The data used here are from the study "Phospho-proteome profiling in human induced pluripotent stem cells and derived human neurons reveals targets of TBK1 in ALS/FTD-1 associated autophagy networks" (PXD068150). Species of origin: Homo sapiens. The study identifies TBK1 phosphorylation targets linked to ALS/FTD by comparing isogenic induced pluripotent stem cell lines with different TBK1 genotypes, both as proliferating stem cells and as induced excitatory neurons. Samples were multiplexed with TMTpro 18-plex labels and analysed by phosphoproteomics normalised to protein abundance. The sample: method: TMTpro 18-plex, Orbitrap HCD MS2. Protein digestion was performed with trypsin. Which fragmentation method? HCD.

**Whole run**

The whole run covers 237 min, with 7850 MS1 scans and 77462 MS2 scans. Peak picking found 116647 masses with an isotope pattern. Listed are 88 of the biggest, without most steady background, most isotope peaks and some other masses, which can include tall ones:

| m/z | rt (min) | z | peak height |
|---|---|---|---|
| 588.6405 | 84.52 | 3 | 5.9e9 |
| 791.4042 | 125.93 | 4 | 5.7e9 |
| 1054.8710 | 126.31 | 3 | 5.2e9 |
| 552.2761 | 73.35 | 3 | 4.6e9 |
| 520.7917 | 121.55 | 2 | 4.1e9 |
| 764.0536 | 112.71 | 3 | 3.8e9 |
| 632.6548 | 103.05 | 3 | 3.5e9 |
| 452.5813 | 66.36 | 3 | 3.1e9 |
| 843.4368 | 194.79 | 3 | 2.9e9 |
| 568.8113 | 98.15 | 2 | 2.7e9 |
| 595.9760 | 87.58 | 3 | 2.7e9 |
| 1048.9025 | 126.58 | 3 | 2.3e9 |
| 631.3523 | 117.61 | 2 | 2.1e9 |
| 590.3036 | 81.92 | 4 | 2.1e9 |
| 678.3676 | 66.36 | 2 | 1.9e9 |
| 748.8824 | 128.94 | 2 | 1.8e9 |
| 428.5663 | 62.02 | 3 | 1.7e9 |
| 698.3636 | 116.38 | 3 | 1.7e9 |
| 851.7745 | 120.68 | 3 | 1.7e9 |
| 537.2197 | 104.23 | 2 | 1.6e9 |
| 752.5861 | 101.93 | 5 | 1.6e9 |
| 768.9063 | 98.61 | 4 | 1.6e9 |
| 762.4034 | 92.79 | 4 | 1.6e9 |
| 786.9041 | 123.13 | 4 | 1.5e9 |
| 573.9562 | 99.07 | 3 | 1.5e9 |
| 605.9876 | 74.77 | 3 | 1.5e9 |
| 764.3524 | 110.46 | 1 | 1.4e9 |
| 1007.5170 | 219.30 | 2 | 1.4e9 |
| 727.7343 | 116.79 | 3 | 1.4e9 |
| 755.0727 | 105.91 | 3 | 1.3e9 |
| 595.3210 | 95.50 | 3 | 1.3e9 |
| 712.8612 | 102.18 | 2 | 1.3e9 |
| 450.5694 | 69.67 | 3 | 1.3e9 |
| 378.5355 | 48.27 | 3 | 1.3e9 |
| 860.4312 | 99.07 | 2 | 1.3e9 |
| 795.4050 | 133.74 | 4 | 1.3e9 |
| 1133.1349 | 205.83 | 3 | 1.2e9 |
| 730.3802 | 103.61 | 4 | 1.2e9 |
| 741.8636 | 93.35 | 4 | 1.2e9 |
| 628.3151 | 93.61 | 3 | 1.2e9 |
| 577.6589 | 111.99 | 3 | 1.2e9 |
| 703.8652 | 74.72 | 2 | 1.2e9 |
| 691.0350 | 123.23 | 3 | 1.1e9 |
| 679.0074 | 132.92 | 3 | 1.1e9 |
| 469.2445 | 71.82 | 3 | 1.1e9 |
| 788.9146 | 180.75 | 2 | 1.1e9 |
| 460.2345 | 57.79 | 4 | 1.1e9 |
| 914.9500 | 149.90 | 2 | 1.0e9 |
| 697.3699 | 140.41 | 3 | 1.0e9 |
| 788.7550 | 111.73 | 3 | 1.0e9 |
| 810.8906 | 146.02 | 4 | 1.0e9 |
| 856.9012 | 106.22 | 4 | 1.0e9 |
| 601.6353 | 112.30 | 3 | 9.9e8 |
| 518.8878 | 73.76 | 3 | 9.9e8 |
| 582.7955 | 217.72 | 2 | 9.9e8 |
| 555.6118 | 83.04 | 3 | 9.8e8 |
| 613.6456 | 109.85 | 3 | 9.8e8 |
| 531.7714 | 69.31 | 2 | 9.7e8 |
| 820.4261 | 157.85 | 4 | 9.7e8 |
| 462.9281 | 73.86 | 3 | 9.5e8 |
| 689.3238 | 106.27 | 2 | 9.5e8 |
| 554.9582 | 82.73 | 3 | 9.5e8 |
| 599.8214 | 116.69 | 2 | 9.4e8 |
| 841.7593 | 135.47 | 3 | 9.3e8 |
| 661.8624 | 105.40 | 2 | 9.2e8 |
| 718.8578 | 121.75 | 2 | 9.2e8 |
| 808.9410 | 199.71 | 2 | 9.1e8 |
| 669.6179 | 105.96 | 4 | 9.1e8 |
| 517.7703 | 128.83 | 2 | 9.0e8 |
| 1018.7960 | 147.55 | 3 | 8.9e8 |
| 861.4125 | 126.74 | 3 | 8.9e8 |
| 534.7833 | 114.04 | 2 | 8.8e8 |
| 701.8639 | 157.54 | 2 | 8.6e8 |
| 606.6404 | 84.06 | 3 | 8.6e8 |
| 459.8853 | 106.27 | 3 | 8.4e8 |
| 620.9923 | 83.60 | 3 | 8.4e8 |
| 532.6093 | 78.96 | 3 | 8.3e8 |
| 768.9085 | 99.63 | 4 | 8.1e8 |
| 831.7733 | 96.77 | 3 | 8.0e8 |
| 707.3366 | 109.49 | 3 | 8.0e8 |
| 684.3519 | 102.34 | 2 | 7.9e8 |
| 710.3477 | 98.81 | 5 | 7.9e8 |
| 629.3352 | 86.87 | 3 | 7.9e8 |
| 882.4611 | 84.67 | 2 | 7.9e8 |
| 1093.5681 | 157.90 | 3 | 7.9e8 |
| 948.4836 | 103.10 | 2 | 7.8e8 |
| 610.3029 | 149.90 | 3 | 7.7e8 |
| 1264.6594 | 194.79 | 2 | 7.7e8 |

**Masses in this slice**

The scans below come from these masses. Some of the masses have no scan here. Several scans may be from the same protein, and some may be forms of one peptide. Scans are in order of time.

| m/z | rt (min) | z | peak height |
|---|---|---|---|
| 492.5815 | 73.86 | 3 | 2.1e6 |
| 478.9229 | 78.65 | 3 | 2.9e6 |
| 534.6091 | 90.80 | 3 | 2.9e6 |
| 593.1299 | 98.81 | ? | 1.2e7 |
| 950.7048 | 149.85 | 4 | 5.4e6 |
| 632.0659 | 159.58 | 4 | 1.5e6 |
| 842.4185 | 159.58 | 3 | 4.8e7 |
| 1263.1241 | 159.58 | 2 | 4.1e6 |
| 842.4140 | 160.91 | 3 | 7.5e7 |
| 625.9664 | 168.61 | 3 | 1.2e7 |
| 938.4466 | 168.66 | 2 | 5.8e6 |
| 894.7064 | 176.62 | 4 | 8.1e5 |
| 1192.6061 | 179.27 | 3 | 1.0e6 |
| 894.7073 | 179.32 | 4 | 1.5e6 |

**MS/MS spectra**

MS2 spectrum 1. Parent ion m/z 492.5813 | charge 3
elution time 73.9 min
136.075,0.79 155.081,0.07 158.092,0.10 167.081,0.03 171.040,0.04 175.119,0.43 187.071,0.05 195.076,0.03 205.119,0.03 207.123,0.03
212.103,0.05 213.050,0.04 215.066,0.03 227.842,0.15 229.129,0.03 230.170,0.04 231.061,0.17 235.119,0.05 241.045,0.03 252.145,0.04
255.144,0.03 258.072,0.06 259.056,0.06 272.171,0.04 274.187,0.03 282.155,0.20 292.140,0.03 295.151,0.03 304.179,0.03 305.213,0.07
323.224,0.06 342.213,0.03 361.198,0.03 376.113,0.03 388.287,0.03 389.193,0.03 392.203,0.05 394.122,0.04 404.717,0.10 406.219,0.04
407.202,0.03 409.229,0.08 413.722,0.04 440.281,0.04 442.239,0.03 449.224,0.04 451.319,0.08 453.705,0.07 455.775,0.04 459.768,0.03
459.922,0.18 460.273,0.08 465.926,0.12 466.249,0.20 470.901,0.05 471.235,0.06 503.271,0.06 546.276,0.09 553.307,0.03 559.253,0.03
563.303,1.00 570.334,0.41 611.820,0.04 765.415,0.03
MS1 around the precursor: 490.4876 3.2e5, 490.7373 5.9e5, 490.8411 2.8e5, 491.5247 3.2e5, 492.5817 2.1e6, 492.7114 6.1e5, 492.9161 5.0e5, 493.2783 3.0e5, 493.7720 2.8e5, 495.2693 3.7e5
Peptide: [TMTpro]-YRS[Phospho]DPNLAR, moderate, 75%; [TMTpro]-Y[Phospho]RSDPNLAR, very low, 5%; anything else, very low, 20%
The fragments leave the site open.
Fragment assignments under the best match: {"136.075": "Imm-Y", "158.092": "y1-NH3", "175.119": "y1", "229.129": "y2-NH3", "304.179": "b2-NH3(2+)", "305.213": "whole tag", "342.213": "y3-NH3", "404.717": "b4-H3PO4(2+)", "440.281": "a1", "453.705": "b4(2+)", "459.922": "precursor-H3PO4(3+)", "553.307": "y5-NH3", "559.253": "b6(2+)", "570.334": "y5"}

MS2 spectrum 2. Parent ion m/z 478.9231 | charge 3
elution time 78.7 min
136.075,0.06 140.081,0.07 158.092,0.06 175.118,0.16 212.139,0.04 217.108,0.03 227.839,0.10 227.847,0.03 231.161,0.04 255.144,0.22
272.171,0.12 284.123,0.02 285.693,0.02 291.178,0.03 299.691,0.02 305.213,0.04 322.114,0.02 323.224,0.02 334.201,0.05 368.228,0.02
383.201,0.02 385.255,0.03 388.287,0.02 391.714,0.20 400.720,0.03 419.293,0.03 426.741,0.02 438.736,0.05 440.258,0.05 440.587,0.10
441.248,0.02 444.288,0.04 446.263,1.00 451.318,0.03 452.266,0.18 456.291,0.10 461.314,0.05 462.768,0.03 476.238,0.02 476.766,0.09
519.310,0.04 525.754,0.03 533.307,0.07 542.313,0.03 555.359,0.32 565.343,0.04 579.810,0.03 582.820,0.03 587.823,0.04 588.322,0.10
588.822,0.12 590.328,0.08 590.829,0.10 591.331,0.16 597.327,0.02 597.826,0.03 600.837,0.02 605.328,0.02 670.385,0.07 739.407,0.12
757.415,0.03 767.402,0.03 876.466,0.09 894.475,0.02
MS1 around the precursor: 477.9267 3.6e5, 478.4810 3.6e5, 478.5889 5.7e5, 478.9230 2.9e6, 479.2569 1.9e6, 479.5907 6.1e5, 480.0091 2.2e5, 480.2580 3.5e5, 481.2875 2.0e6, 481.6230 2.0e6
Peptide: [TMTpro]-RHS[Phospho]DVALPR, very high, 99%
Fragment assignments: {"158.092": "y1-NH3", "175.118": "y1", "231.161": "b1(2+)", "255.144": "y2-NH3", "272.171": "y2", "291.178": "b2-NH3(2+)", "299.691": "b2(2+)", "305.213": "whole tag", "334.201": "b3-H3PO4(2+)", "368.228": "y3-NH3", "385.255": "y3", "391.714": "b4-H3PO4(2+)", "438.736": "y8-H3PO4(2+)", "441.248": "b5-H3PO4(2+)", "446.263": "precursor-H3PO4(3+)", "456.291": "y4", "461.314": "b1", "476.766": "b6-H3PO4(2+)", "525.754": "b6(2+)", "533.307": "b7-H3PO4(2+)", "555.359": "y5", "670.385": "y6", "739.407": "y7-H3PO4", "876.466": "y8-H3PO4"}

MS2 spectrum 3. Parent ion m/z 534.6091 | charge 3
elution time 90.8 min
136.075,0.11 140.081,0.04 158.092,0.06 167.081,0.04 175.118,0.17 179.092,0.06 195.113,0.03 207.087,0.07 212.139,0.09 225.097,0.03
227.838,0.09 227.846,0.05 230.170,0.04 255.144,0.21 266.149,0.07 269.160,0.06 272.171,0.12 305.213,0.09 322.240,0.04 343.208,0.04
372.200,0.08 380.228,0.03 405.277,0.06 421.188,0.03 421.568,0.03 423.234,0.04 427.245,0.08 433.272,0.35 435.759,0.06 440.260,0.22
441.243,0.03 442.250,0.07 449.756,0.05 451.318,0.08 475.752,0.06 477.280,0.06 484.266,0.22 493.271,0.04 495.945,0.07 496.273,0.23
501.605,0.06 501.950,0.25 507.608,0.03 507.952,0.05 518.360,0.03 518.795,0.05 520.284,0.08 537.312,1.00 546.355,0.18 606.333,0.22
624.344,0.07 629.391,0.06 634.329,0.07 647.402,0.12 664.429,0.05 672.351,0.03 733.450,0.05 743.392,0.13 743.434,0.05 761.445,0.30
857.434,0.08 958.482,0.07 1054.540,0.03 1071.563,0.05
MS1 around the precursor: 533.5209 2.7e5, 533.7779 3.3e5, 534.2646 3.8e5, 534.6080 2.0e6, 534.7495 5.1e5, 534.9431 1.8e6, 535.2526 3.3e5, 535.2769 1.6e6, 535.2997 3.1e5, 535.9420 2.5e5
Peptide: [TMTpro]-QLTNHS[Phospho]PPAPR, very high, 99%
Fragment assignments: {"158.092": "y1-NH3", "175.118": "y1", "195.113": "PP internal", "255.144": "y2-NH3", "266.149": "PPA internal", "269.160": "y5(2+)", "272.171": "y2", "305.213": "whole tag", "343.208": "y3", "372.200": "y7-H3PO4(2+)", "405.277": "a1", "421.188": "y7(2+)", "423.234": "y4-NH3", "433.272": "b1", "440.260": "y4", "441.243": "b5-NH3(2+)", "449.756": "b5(2+)", "484.266": "b6-H3PO4(2+)", "501.950": "precursor-H3PO4(3+)", "518.360": "a2", "520.284": "y5-NH3", "537.312": "y5", "546.355": "b2", "606.333": "y6-H3PO4", "629.391": "b3-H2O", "647.402": "b3", "733.450": "a4", "743.392": "y7-H3PO4", "743.434": "b4-H2O", "761.445": "b4", "857.434": "y8-H3PO4", "958.482": "y9-H3PO4", "1071.563": "y10-H3PO4"}

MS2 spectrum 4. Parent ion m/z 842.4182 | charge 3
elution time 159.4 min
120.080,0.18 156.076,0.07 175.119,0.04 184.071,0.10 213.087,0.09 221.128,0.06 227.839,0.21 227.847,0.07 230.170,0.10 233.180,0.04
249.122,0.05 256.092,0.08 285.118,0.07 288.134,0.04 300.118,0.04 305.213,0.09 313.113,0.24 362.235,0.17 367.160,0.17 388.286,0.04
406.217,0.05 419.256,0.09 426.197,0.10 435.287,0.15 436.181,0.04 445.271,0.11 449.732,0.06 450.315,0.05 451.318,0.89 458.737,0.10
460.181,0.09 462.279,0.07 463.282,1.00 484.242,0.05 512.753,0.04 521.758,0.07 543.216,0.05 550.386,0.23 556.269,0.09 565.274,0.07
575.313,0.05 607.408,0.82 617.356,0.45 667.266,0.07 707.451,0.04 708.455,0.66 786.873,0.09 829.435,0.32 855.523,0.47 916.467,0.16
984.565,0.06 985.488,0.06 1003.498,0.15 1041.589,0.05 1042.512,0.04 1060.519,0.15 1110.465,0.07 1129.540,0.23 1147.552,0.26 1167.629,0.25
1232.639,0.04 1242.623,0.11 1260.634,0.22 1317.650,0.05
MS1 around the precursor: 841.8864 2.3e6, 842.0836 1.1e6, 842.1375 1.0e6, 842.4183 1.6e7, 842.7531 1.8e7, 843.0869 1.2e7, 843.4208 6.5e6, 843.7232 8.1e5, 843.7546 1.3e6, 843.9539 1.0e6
Peptide: [TMTpro]-GTPGPDSSGSLGS[Phospho]GEFTGVK[TMTpro], very high, 99%
Fragment assignments: {"120.080": "Imm-F", "213.087": "PD internal", "221.128": "FT-CO internal", "249.122": "FT internal", "300.118": "PDS internal", "305.213": "whole tag", "362.235": "b1", "367.160": "PGPD internal", "419.256": "y5-H2O(2+)", "435.287": "a2", "445.271": "b2-H2O", "451.318": "y1", "463.282": "b2", "550.386": "y2", "607.408": "y3", "617.356": "b4", "708.455": "y4", "829.435": "b6", "855.523": "y5", "916.467": "b7", "984.565": "y6", "985.488": "b8-H2O", "1003.498": "b8", "1041.589": "y7", "1042.512": "b9-H2O", "1060.519": "b9", "1129.540": "b10-H2O", "1147.552": "b10", "1167.629": "y9-H3PO4", "1232.639": "a11", "1242.623": "b11-H2O", "1260.634": "b11", "1317.650": "b12"}

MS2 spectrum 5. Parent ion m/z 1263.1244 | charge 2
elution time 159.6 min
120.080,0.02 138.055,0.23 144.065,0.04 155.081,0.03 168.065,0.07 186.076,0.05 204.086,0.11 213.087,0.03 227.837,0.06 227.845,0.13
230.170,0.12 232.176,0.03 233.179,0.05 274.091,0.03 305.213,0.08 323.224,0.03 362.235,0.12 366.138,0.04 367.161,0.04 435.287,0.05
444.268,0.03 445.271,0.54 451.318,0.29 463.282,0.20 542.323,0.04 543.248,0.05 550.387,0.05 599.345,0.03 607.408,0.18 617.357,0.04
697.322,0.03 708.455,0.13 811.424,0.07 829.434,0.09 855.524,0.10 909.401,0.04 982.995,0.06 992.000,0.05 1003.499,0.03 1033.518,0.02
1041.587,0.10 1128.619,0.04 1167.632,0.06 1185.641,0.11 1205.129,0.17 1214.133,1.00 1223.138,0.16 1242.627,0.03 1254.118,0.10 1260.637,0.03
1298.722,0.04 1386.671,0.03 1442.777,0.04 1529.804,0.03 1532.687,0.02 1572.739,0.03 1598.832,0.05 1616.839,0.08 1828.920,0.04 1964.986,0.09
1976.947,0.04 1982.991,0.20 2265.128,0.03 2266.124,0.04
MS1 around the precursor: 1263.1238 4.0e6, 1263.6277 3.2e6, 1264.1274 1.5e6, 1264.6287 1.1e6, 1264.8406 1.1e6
Same neutral mass as scan 4, at another charge and at about the same time. A modification may sit on another residue here, which would move the fragments between the two sites. Recurring here: that scan's b1, y1, y2, y3, y4, y5 and y7.
Peptide: [TMTpro]-GT[Phospho]PGPDSSGSLGSGEFTGVK[TMTpro], very high, 99%
Fragment assignments: {"120.080": "Imm-F", "155.081": "PG internal", "213.087": "PD internal", "305.213": "whole tag", "362.235": "b1", "367.161": "PGPD internal", "445.271": "b2-H3PO4", "451.318": "y1", "542.323": "b3-H3PO4", "543.248": "b2", "550.387": "y2", "599.345": "b4-H3PO4", "607.408": "y3", "697.322": "b4", "708.455": "y4", "811.424": "b6-H3PO4", "855.524": "y5", "909.401": "b6", "982.995": "y18-H2O(2+)", "992.000": "y18(2+)", "1033.518": "y19-H3PO4(2+)", "1041.587": "y7", "1128.619": "y8", "1167.632": "y9-H2O", "1185.641": "y9", "1214.133": "precursor-H3PO4(2+)", "1242.627": "b11-H3PO4", "1254.118": "precursor-H2O(2+)", "1298.722": "y10", "1386.671": "b13-H3PO4", "1442.777": "y12", "1529.804": "y13", "1572.739": "b15-H3PO4", "1598.832": "y14-H2O", "1616.839": "y14", "1828.920": "y16", "1964.986": "y18-H2O", "1976.947": "b19-H3PO4", "1982.991": "y18"}

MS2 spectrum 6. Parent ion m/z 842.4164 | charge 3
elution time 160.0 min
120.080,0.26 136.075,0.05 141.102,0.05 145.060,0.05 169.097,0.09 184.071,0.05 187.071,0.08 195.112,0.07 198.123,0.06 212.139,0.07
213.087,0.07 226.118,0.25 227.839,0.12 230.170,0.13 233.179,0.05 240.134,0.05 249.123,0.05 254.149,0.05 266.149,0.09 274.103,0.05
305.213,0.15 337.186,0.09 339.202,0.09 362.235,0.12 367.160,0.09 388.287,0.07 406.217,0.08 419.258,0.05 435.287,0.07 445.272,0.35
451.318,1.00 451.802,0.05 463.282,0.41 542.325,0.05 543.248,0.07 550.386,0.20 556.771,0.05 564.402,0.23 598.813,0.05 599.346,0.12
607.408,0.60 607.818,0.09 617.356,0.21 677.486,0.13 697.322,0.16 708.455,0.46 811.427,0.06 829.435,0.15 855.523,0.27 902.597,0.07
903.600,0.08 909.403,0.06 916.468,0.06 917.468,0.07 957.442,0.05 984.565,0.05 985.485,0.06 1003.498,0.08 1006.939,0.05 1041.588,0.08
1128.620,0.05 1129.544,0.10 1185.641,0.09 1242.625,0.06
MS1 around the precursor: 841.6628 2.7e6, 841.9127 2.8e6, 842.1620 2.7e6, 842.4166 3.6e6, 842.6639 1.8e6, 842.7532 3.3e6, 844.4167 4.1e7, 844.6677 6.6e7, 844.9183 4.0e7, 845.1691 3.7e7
The same precursor as scan 4. A modification may sit on another residue here, which would move the fragments between the two sites. The peaks in common include scan 4's b8, y1, y2, y3, y4, y5, y6 and y7.
Peptide: [TMTpro]-GTPGPDSSGS[Phospho]LGSGEFTGVK[TMTpro], moderate, 75%; [TMTpro]-GT[Phospho]PGPDSSGSLGSGEFTGVK[TMTpro], very low, 15%; [TMTpro]-GTPGPDSS[Phospho]GSLGSGEFTGVK[TMTpro], very low, 10%
The fragments leave the site open.
Fragment assignments under the best match: {"120.080": "Imm-F", "145.060": "SG internal", "187.071": "GE internal", "213.087": "PD internal", "249.123": "FT internal", "274.103": "SGE internal", "305.213": "whole tag", "362.235": "b1", "367.160": "PGPD internal", "419.258": "y5-H2O(2+)", "435.287": "a2", "445.272": "b2-H2O", "451.318": "y1", "463.282": "b2", "542.325": "b3-H2O", "550.386": "y2", "599.346": "b4-H2O", "607.408": "y3", "617.356": "b4", "708.455": "y4", "811.427": "b6-H2O", "829.435": "b6", "855.523": "y5", "916.468": "b7", "917.468": "b7+i", "984.565": "y6", "985.485": "b8-H2O", "1003.498": "b8", "1041.588": "y7", "1128.620": "y8", "1129.544": "b10-H3PO4", "1185.641": "y9", "1242.625": "b11-H3PO4"}

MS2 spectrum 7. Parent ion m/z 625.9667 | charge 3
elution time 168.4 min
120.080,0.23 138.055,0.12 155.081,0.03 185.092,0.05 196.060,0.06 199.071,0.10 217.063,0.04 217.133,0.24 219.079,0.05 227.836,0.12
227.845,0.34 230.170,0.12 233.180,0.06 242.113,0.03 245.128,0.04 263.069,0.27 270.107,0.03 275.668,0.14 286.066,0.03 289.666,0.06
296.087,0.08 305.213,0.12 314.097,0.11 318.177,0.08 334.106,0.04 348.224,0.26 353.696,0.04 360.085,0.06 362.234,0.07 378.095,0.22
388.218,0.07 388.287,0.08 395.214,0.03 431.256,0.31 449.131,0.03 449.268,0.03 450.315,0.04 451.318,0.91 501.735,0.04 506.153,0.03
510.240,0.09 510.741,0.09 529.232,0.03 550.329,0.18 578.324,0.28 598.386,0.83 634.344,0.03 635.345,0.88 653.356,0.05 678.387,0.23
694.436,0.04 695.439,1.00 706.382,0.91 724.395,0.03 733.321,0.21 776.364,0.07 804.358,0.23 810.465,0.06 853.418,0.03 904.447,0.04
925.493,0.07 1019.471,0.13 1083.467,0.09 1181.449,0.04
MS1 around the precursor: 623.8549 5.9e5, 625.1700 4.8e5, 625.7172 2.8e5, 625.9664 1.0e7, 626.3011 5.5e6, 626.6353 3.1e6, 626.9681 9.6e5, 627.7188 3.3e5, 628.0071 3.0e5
Peptide: [TMTpro]-GS[Phospho]FGAM[Oxidation]DDPFK[TMTpro], very high, 99%
Fragment assignments: {"120.080": "Imm-F", "217.133": "PF-CO internal", "219.079": "AM[Oxidation] internal", "245.128": "PF internal", "263.069": "M[Oxidation]D internal", "305.213": "whole tag", "334.106": "AM[Oxidation]D internal", "348.224": "y3(2+)", "362.234": "b1", "378.095": "M[Oxidation]DD internal", "431.256": "b2-H3PO4", "449.131": "AM[Oxidation]DD internal", "451.318": "y1", "529.232": "b2", "578.324": "b3-H3PO4", "598.386": "y2", "635.345": "b4-H3PO4", "695.439": "y3", "706.382": "b5-H3PO4", "733.321": "b4", "776.364": "a5", "804.358": "b5", "810.465": "y4", "853.418": "b6-H3PO4", "925.493": "y5", "1083.467": "b8-H3PO4", "1181.449": "b8"}

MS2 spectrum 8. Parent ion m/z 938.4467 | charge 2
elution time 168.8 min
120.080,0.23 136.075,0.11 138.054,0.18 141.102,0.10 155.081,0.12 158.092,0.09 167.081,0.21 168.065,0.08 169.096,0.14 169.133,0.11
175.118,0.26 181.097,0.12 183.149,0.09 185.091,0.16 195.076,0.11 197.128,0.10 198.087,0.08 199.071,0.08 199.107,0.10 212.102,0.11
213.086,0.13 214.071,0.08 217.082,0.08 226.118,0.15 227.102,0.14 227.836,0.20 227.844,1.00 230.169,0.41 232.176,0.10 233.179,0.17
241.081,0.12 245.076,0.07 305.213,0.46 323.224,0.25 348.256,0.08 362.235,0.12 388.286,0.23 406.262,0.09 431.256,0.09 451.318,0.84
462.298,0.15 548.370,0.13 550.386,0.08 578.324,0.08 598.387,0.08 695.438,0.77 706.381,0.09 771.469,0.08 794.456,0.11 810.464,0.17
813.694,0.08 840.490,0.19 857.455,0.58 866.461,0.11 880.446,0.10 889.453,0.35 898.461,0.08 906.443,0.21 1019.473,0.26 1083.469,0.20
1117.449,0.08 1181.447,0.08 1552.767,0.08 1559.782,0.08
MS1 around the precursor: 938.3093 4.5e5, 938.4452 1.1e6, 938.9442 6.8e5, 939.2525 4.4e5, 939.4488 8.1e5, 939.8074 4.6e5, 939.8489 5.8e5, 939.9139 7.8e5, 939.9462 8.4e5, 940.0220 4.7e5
Same neutral mass as scan 7, in a different charge state and at about the same time. The peaks in common include scan 7's b1, b8, y1, y2, y3 and y4.
Peptide: [TMTpro]-GS[Phospho]FGAM[Oxidation]DDPFK[TMTpro], very high, 99%
Fragment assignments: {"120.080": "Imm-F", "305.213": "whole tag", "362.235": "b1", "431.256": "b2-H3PO4", "451.318": "y1", "578.324": "b3-H3PO4", "598.387": "y2", "695.438": "y3", "706.381": "b5-H3PO4", "810.464": "y4", "889.453": "precursor-H3PO4(2+)", "906.443": "precursor-CH4SO(2+)", "1083.469": "b8-H3PO4", "1117.449": "b8-CH4SO", "1181.447": "b8"}

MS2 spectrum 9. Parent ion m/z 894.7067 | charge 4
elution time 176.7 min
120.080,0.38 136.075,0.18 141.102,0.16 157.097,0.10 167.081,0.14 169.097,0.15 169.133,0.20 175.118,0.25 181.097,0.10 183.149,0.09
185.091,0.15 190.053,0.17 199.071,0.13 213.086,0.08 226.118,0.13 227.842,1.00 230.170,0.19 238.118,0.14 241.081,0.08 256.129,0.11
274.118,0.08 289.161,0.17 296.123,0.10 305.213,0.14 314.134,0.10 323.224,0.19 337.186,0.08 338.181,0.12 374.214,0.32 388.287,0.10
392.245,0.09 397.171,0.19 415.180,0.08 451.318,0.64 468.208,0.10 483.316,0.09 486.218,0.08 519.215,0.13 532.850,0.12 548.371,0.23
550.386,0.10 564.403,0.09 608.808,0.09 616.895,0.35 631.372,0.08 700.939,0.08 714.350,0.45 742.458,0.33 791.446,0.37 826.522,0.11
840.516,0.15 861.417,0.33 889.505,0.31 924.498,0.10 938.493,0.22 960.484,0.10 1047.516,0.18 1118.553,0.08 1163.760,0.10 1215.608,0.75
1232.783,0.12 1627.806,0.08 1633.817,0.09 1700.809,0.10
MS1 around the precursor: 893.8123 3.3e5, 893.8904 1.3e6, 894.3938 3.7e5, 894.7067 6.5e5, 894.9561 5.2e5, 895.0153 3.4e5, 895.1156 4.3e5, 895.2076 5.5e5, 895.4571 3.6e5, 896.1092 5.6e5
Peptide: [TMTpro]-K[TMTpro]VEVVS[Phospho]PAT[Phospho]PVPSETAPASVFPQN[Deamidated]GAAR, high, 85%; anything else, very low, 15%
Fragment assignments: {"120.080": "Imm-F", "175.118": "y1", "238.118": "PAS-H2O internal", "256.129": "PAS internal", "296.123": "PSE-H2O internal", "305.213": "whole tag", "314.134": "PSE internal", "374.214": "y4", "415.180": "PSET internal", "483.316": "b3(2+)", "486.218": "PSETA internal", "532.850": "b4(2+)", "616.895": "b6-H3PO4(2+)", "700.939": "b8-H3PO4(2+)", "714.350": "y7", "791.446": "b9-H3PO4(2+)", "861.417": "y8", "889.505": "b11-H3PO4(2+)", "938.493": "b11(2+)", "960.484": "y9", "1047.516": "y10", "1118.553": "y11", "1163.760": "b5", "1215.608": "y12", "1232.783": "b6-H3PO4", "1700.809": "y17"}

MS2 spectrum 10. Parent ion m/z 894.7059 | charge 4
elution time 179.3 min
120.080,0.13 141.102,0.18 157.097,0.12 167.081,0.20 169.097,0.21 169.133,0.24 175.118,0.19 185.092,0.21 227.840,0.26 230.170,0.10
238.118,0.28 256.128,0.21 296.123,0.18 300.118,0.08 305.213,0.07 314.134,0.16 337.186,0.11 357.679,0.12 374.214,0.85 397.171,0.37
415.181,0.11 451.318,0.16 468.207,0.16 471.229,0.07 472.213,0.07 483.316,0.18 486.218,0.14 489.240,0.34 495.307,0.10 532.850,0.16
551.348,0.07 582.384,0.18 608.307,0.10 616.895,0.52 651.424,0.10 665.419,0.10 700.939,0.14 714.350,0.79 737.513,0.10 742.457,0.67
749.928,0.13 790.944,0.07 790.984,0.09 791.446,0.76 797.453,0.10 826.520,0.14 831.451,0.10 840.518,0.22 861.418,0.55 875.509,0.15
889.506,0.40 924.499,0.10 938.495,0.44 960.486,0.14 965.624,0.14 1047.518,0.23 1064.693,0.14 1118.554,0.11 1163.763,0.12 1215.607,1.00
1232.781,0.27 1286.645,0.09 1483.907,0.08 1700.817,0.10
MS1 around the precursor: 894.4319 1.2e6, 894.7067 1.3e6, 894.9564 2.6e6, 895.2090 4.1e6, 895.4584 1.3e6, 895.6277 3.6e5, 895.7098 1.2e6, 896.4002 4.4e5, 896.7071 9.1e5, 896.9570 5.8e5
Same precursor as scan 9, but 3 min later. Shared peaks include scan 9's y4, y7, y8, y9, y10, y11, y12 and y17.
Peptide: [TMTpro]-K[TMTpro]VEVVS[Phospho]PAT[Phospho]PVPSETAPASVFPQN[Deamidated]GAAR, high, 90%
Fragment assignments: {"120.080": "Imm-F", "141.102": "PA-CO internal", "157.097": "PS-CO internal", "167.081": "PS-H2O internal", "169.097": "PA internal", "175.118": "y1", "185.092": "PS internal", "238.118": "PAS-H2O internal", "256.128": "PAS internal", "296.123": "PSE-H2O internal", "305.213": "whole tag", "314.134": "PSE internal", "357.679": "y7(2+)", "374.214": "y4", "415.181": "PSET internal", "472.213": "y5-NH3", "483.316": "b3(2+)", "486.218": "PSETA internal", "489.240": "y5", "532.850": "b4(2+)", "582.384": "b5(2+)", "608.307": "y12(2+)", "616.895": "b6-H3PO4(2+)", "665.419": "b7-H3PO4(2+)", "700.939": "b8-H3PO4(2+)", "714.350": "y7", "737.513": "b1", "749.928": "b8(2+)", "791.446": "b9-H3PO4(2+)", "861.418": "y8", "889.506": "b11-H3PO4(2+)", "938.495": "b11(2+)", "960.486": "y9", "965.624": "b3", "1047.518": "y10", "1064.693": "b4", "1118.554": "y11", "1163.763": "b5", "1215.607": "y12", "1232.781": "b6-H3PO4", "1286.645": "y13", "1700.817": "y17"}

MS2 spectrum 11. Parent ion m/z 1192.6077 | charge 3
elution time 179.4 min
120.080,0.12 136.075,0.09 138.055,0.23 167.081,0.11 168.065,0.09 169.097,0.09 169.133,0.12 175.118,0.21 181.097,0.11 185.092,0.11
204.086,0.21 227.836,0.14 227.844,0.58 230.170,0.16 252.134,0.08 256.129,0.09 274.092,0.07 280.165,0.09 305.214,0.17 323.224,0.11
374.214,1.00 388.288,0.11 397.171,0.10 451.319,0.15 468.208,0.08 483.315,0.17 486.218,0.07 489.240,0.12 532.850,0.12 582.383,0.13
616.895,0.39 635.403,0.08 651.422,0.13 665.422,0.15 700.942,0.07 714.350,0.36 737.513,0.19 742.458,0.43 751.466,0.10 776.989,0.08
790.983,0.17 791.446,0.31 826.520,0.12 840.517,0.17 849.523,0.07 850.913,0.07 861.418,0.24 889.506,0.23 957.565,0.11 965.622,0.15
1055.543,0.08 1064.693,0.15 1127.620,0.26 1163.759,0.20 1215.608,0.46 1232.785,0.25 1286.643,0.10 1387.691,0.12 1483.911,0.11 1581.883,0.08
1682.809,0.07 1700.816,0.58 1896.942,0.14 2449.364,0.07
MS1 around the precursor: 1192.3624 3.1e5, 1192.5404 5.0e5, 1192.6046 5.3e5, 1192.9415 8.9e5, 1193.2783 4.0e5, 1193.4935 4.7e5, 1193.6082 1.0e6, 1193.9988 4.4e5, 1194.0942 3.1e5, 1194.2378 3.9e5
Same neutral mass as scan 9, at another charge, but 3 min later. A modification may sit on another residue here, which would move the fragments between the two sites. Recurring here: that scan's b3(2+), b4(2+), b5, y1, y4, y7 and y8.
Peptide: [TMTpro]-K[TMTpro]VEVVSPAT[Phospho]PVPSETAPAS[Phospho]VFPQN[Deamidated]GAAR, high, 90%
Fragment assignments: {"120.080": "Imm-F", "167.081": "SP-H2O internal", "169.097": "PA internal", "175.118": "y1", "185.092": "SP internal", "256.129": "SPA internal", "305.214": "whole tag", "374.214": "y4", "483.315": "b3(2+)", "486.218": "PSETA internal", "489.240": "y5", "532.850": "b4(2+)", "582.383": "b5(2+)", "616.895": "b6-H2O(2+)", "665.422": "b7-H2O(2+)", "700.942": "b8-H2O(2+)", "714.350": "y7", "737.513": "b1", "751.466": "b9-H3PO4(2+)", "791.446": "b9-H2O(2+)", "849.523": "b11-H3PO4(2+)", "861.418": "y8", "889.506": "b11-H2O(2+)", "965.622": "b3", "1064.693": "b4", "1163.759": "b5", "1232.785": "b6-H2O", "1581.883": "b9-H2O", "1682.809": "y17-H3PO4"}

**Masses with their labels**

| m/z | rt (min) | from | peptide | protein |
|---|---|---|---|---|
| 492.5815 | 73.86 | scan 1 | [TMTpro]-YRS[Phospho]DPNLAR (site uncertain) | RIMS1 (or a close relative) |
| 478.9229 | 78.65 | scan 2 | [TMTpro]-RHS[Phospho]DVALPR | RIMS1 |
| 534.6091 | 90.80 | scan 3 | [TMTpro]-QLTNHS[Phospho]PPAPR | RIMS1 |
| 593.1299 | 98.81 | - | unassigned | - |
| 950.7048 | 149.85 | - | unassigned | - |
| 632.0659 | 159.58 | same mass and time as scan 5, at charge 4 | [TMTpro]-GT[Phospho]PGPDSSGSLGSGEFTGVK[TMTpro] | EPS15L1 |
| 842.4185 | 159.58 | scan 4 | [TMTpro]-GTPGPDSSGSLGS[Phospho]GEFTGVK[TMTpro] | EPS15L1 |
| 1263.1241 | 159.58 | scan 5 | [TMTpro]-GT[Phospho]PGPDSSGSLGSGEFTGVK[TMTpro] | EPS15L1 |
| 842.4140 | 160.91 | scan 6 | [TMTpro]-GTPGPDSSGS[Phospho]LGSGEFTGVK[TMTpro] (site uncertain) | EPS15L1 |
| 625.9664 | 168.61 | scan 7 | [TMTpro]-GS[Phospho]FGAM[Oxidation]DDPFK[TMTpro] | EPS15L1 |
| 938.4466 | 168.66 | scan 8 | [TMTpro]-GS[Phospho]FGAM[Oxidation]DDPFK[TMTpro] | EPS15L1 |
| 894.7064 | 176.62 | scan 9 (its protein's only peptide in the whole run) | [TMTpro]-K[TMTpro]VEVVS[Phospho]PAT[Phospho]PVPSETAPASVFPQN[Deamidated]GAAR | KAT5 (rests on one peptide) |
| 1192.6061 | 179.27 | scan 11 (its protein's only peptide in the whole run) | [TMTpro]-K[TMTpro]VEVVSPAT[Phospho]PVPSETAPAS[Phospho]VFPQN[Deamidated]GAAR | KAT5 (rests on one peptide) |
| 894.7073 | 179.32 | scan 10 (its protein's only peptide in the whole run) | [TMTpro]-K[TMTpro]VEVVS[Phospho]PAT[Phospho]PVPSETAPASVFPQN[Deamidated]GAAR | KAT5 (rests on one peptide) |

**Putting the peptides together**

- Scans 1, 2 and 3: 3 peptides of Regulating synaptic membrane exocytosis protein 1 (RIMS1, Q86UR5). These scans cover residues 355-363, 389-397 and 443-453 of its 1692 residues. 1 of the peptides could also come from a close relative.
- Scans 4, 5, 6, 7 and 8: 2 peptides of Epidermal growth factor receptor substrate 15-like 1 (EPS15L1, Q9UBC2). These scans cover residues 365-384 and 592-602 of its 864 residues.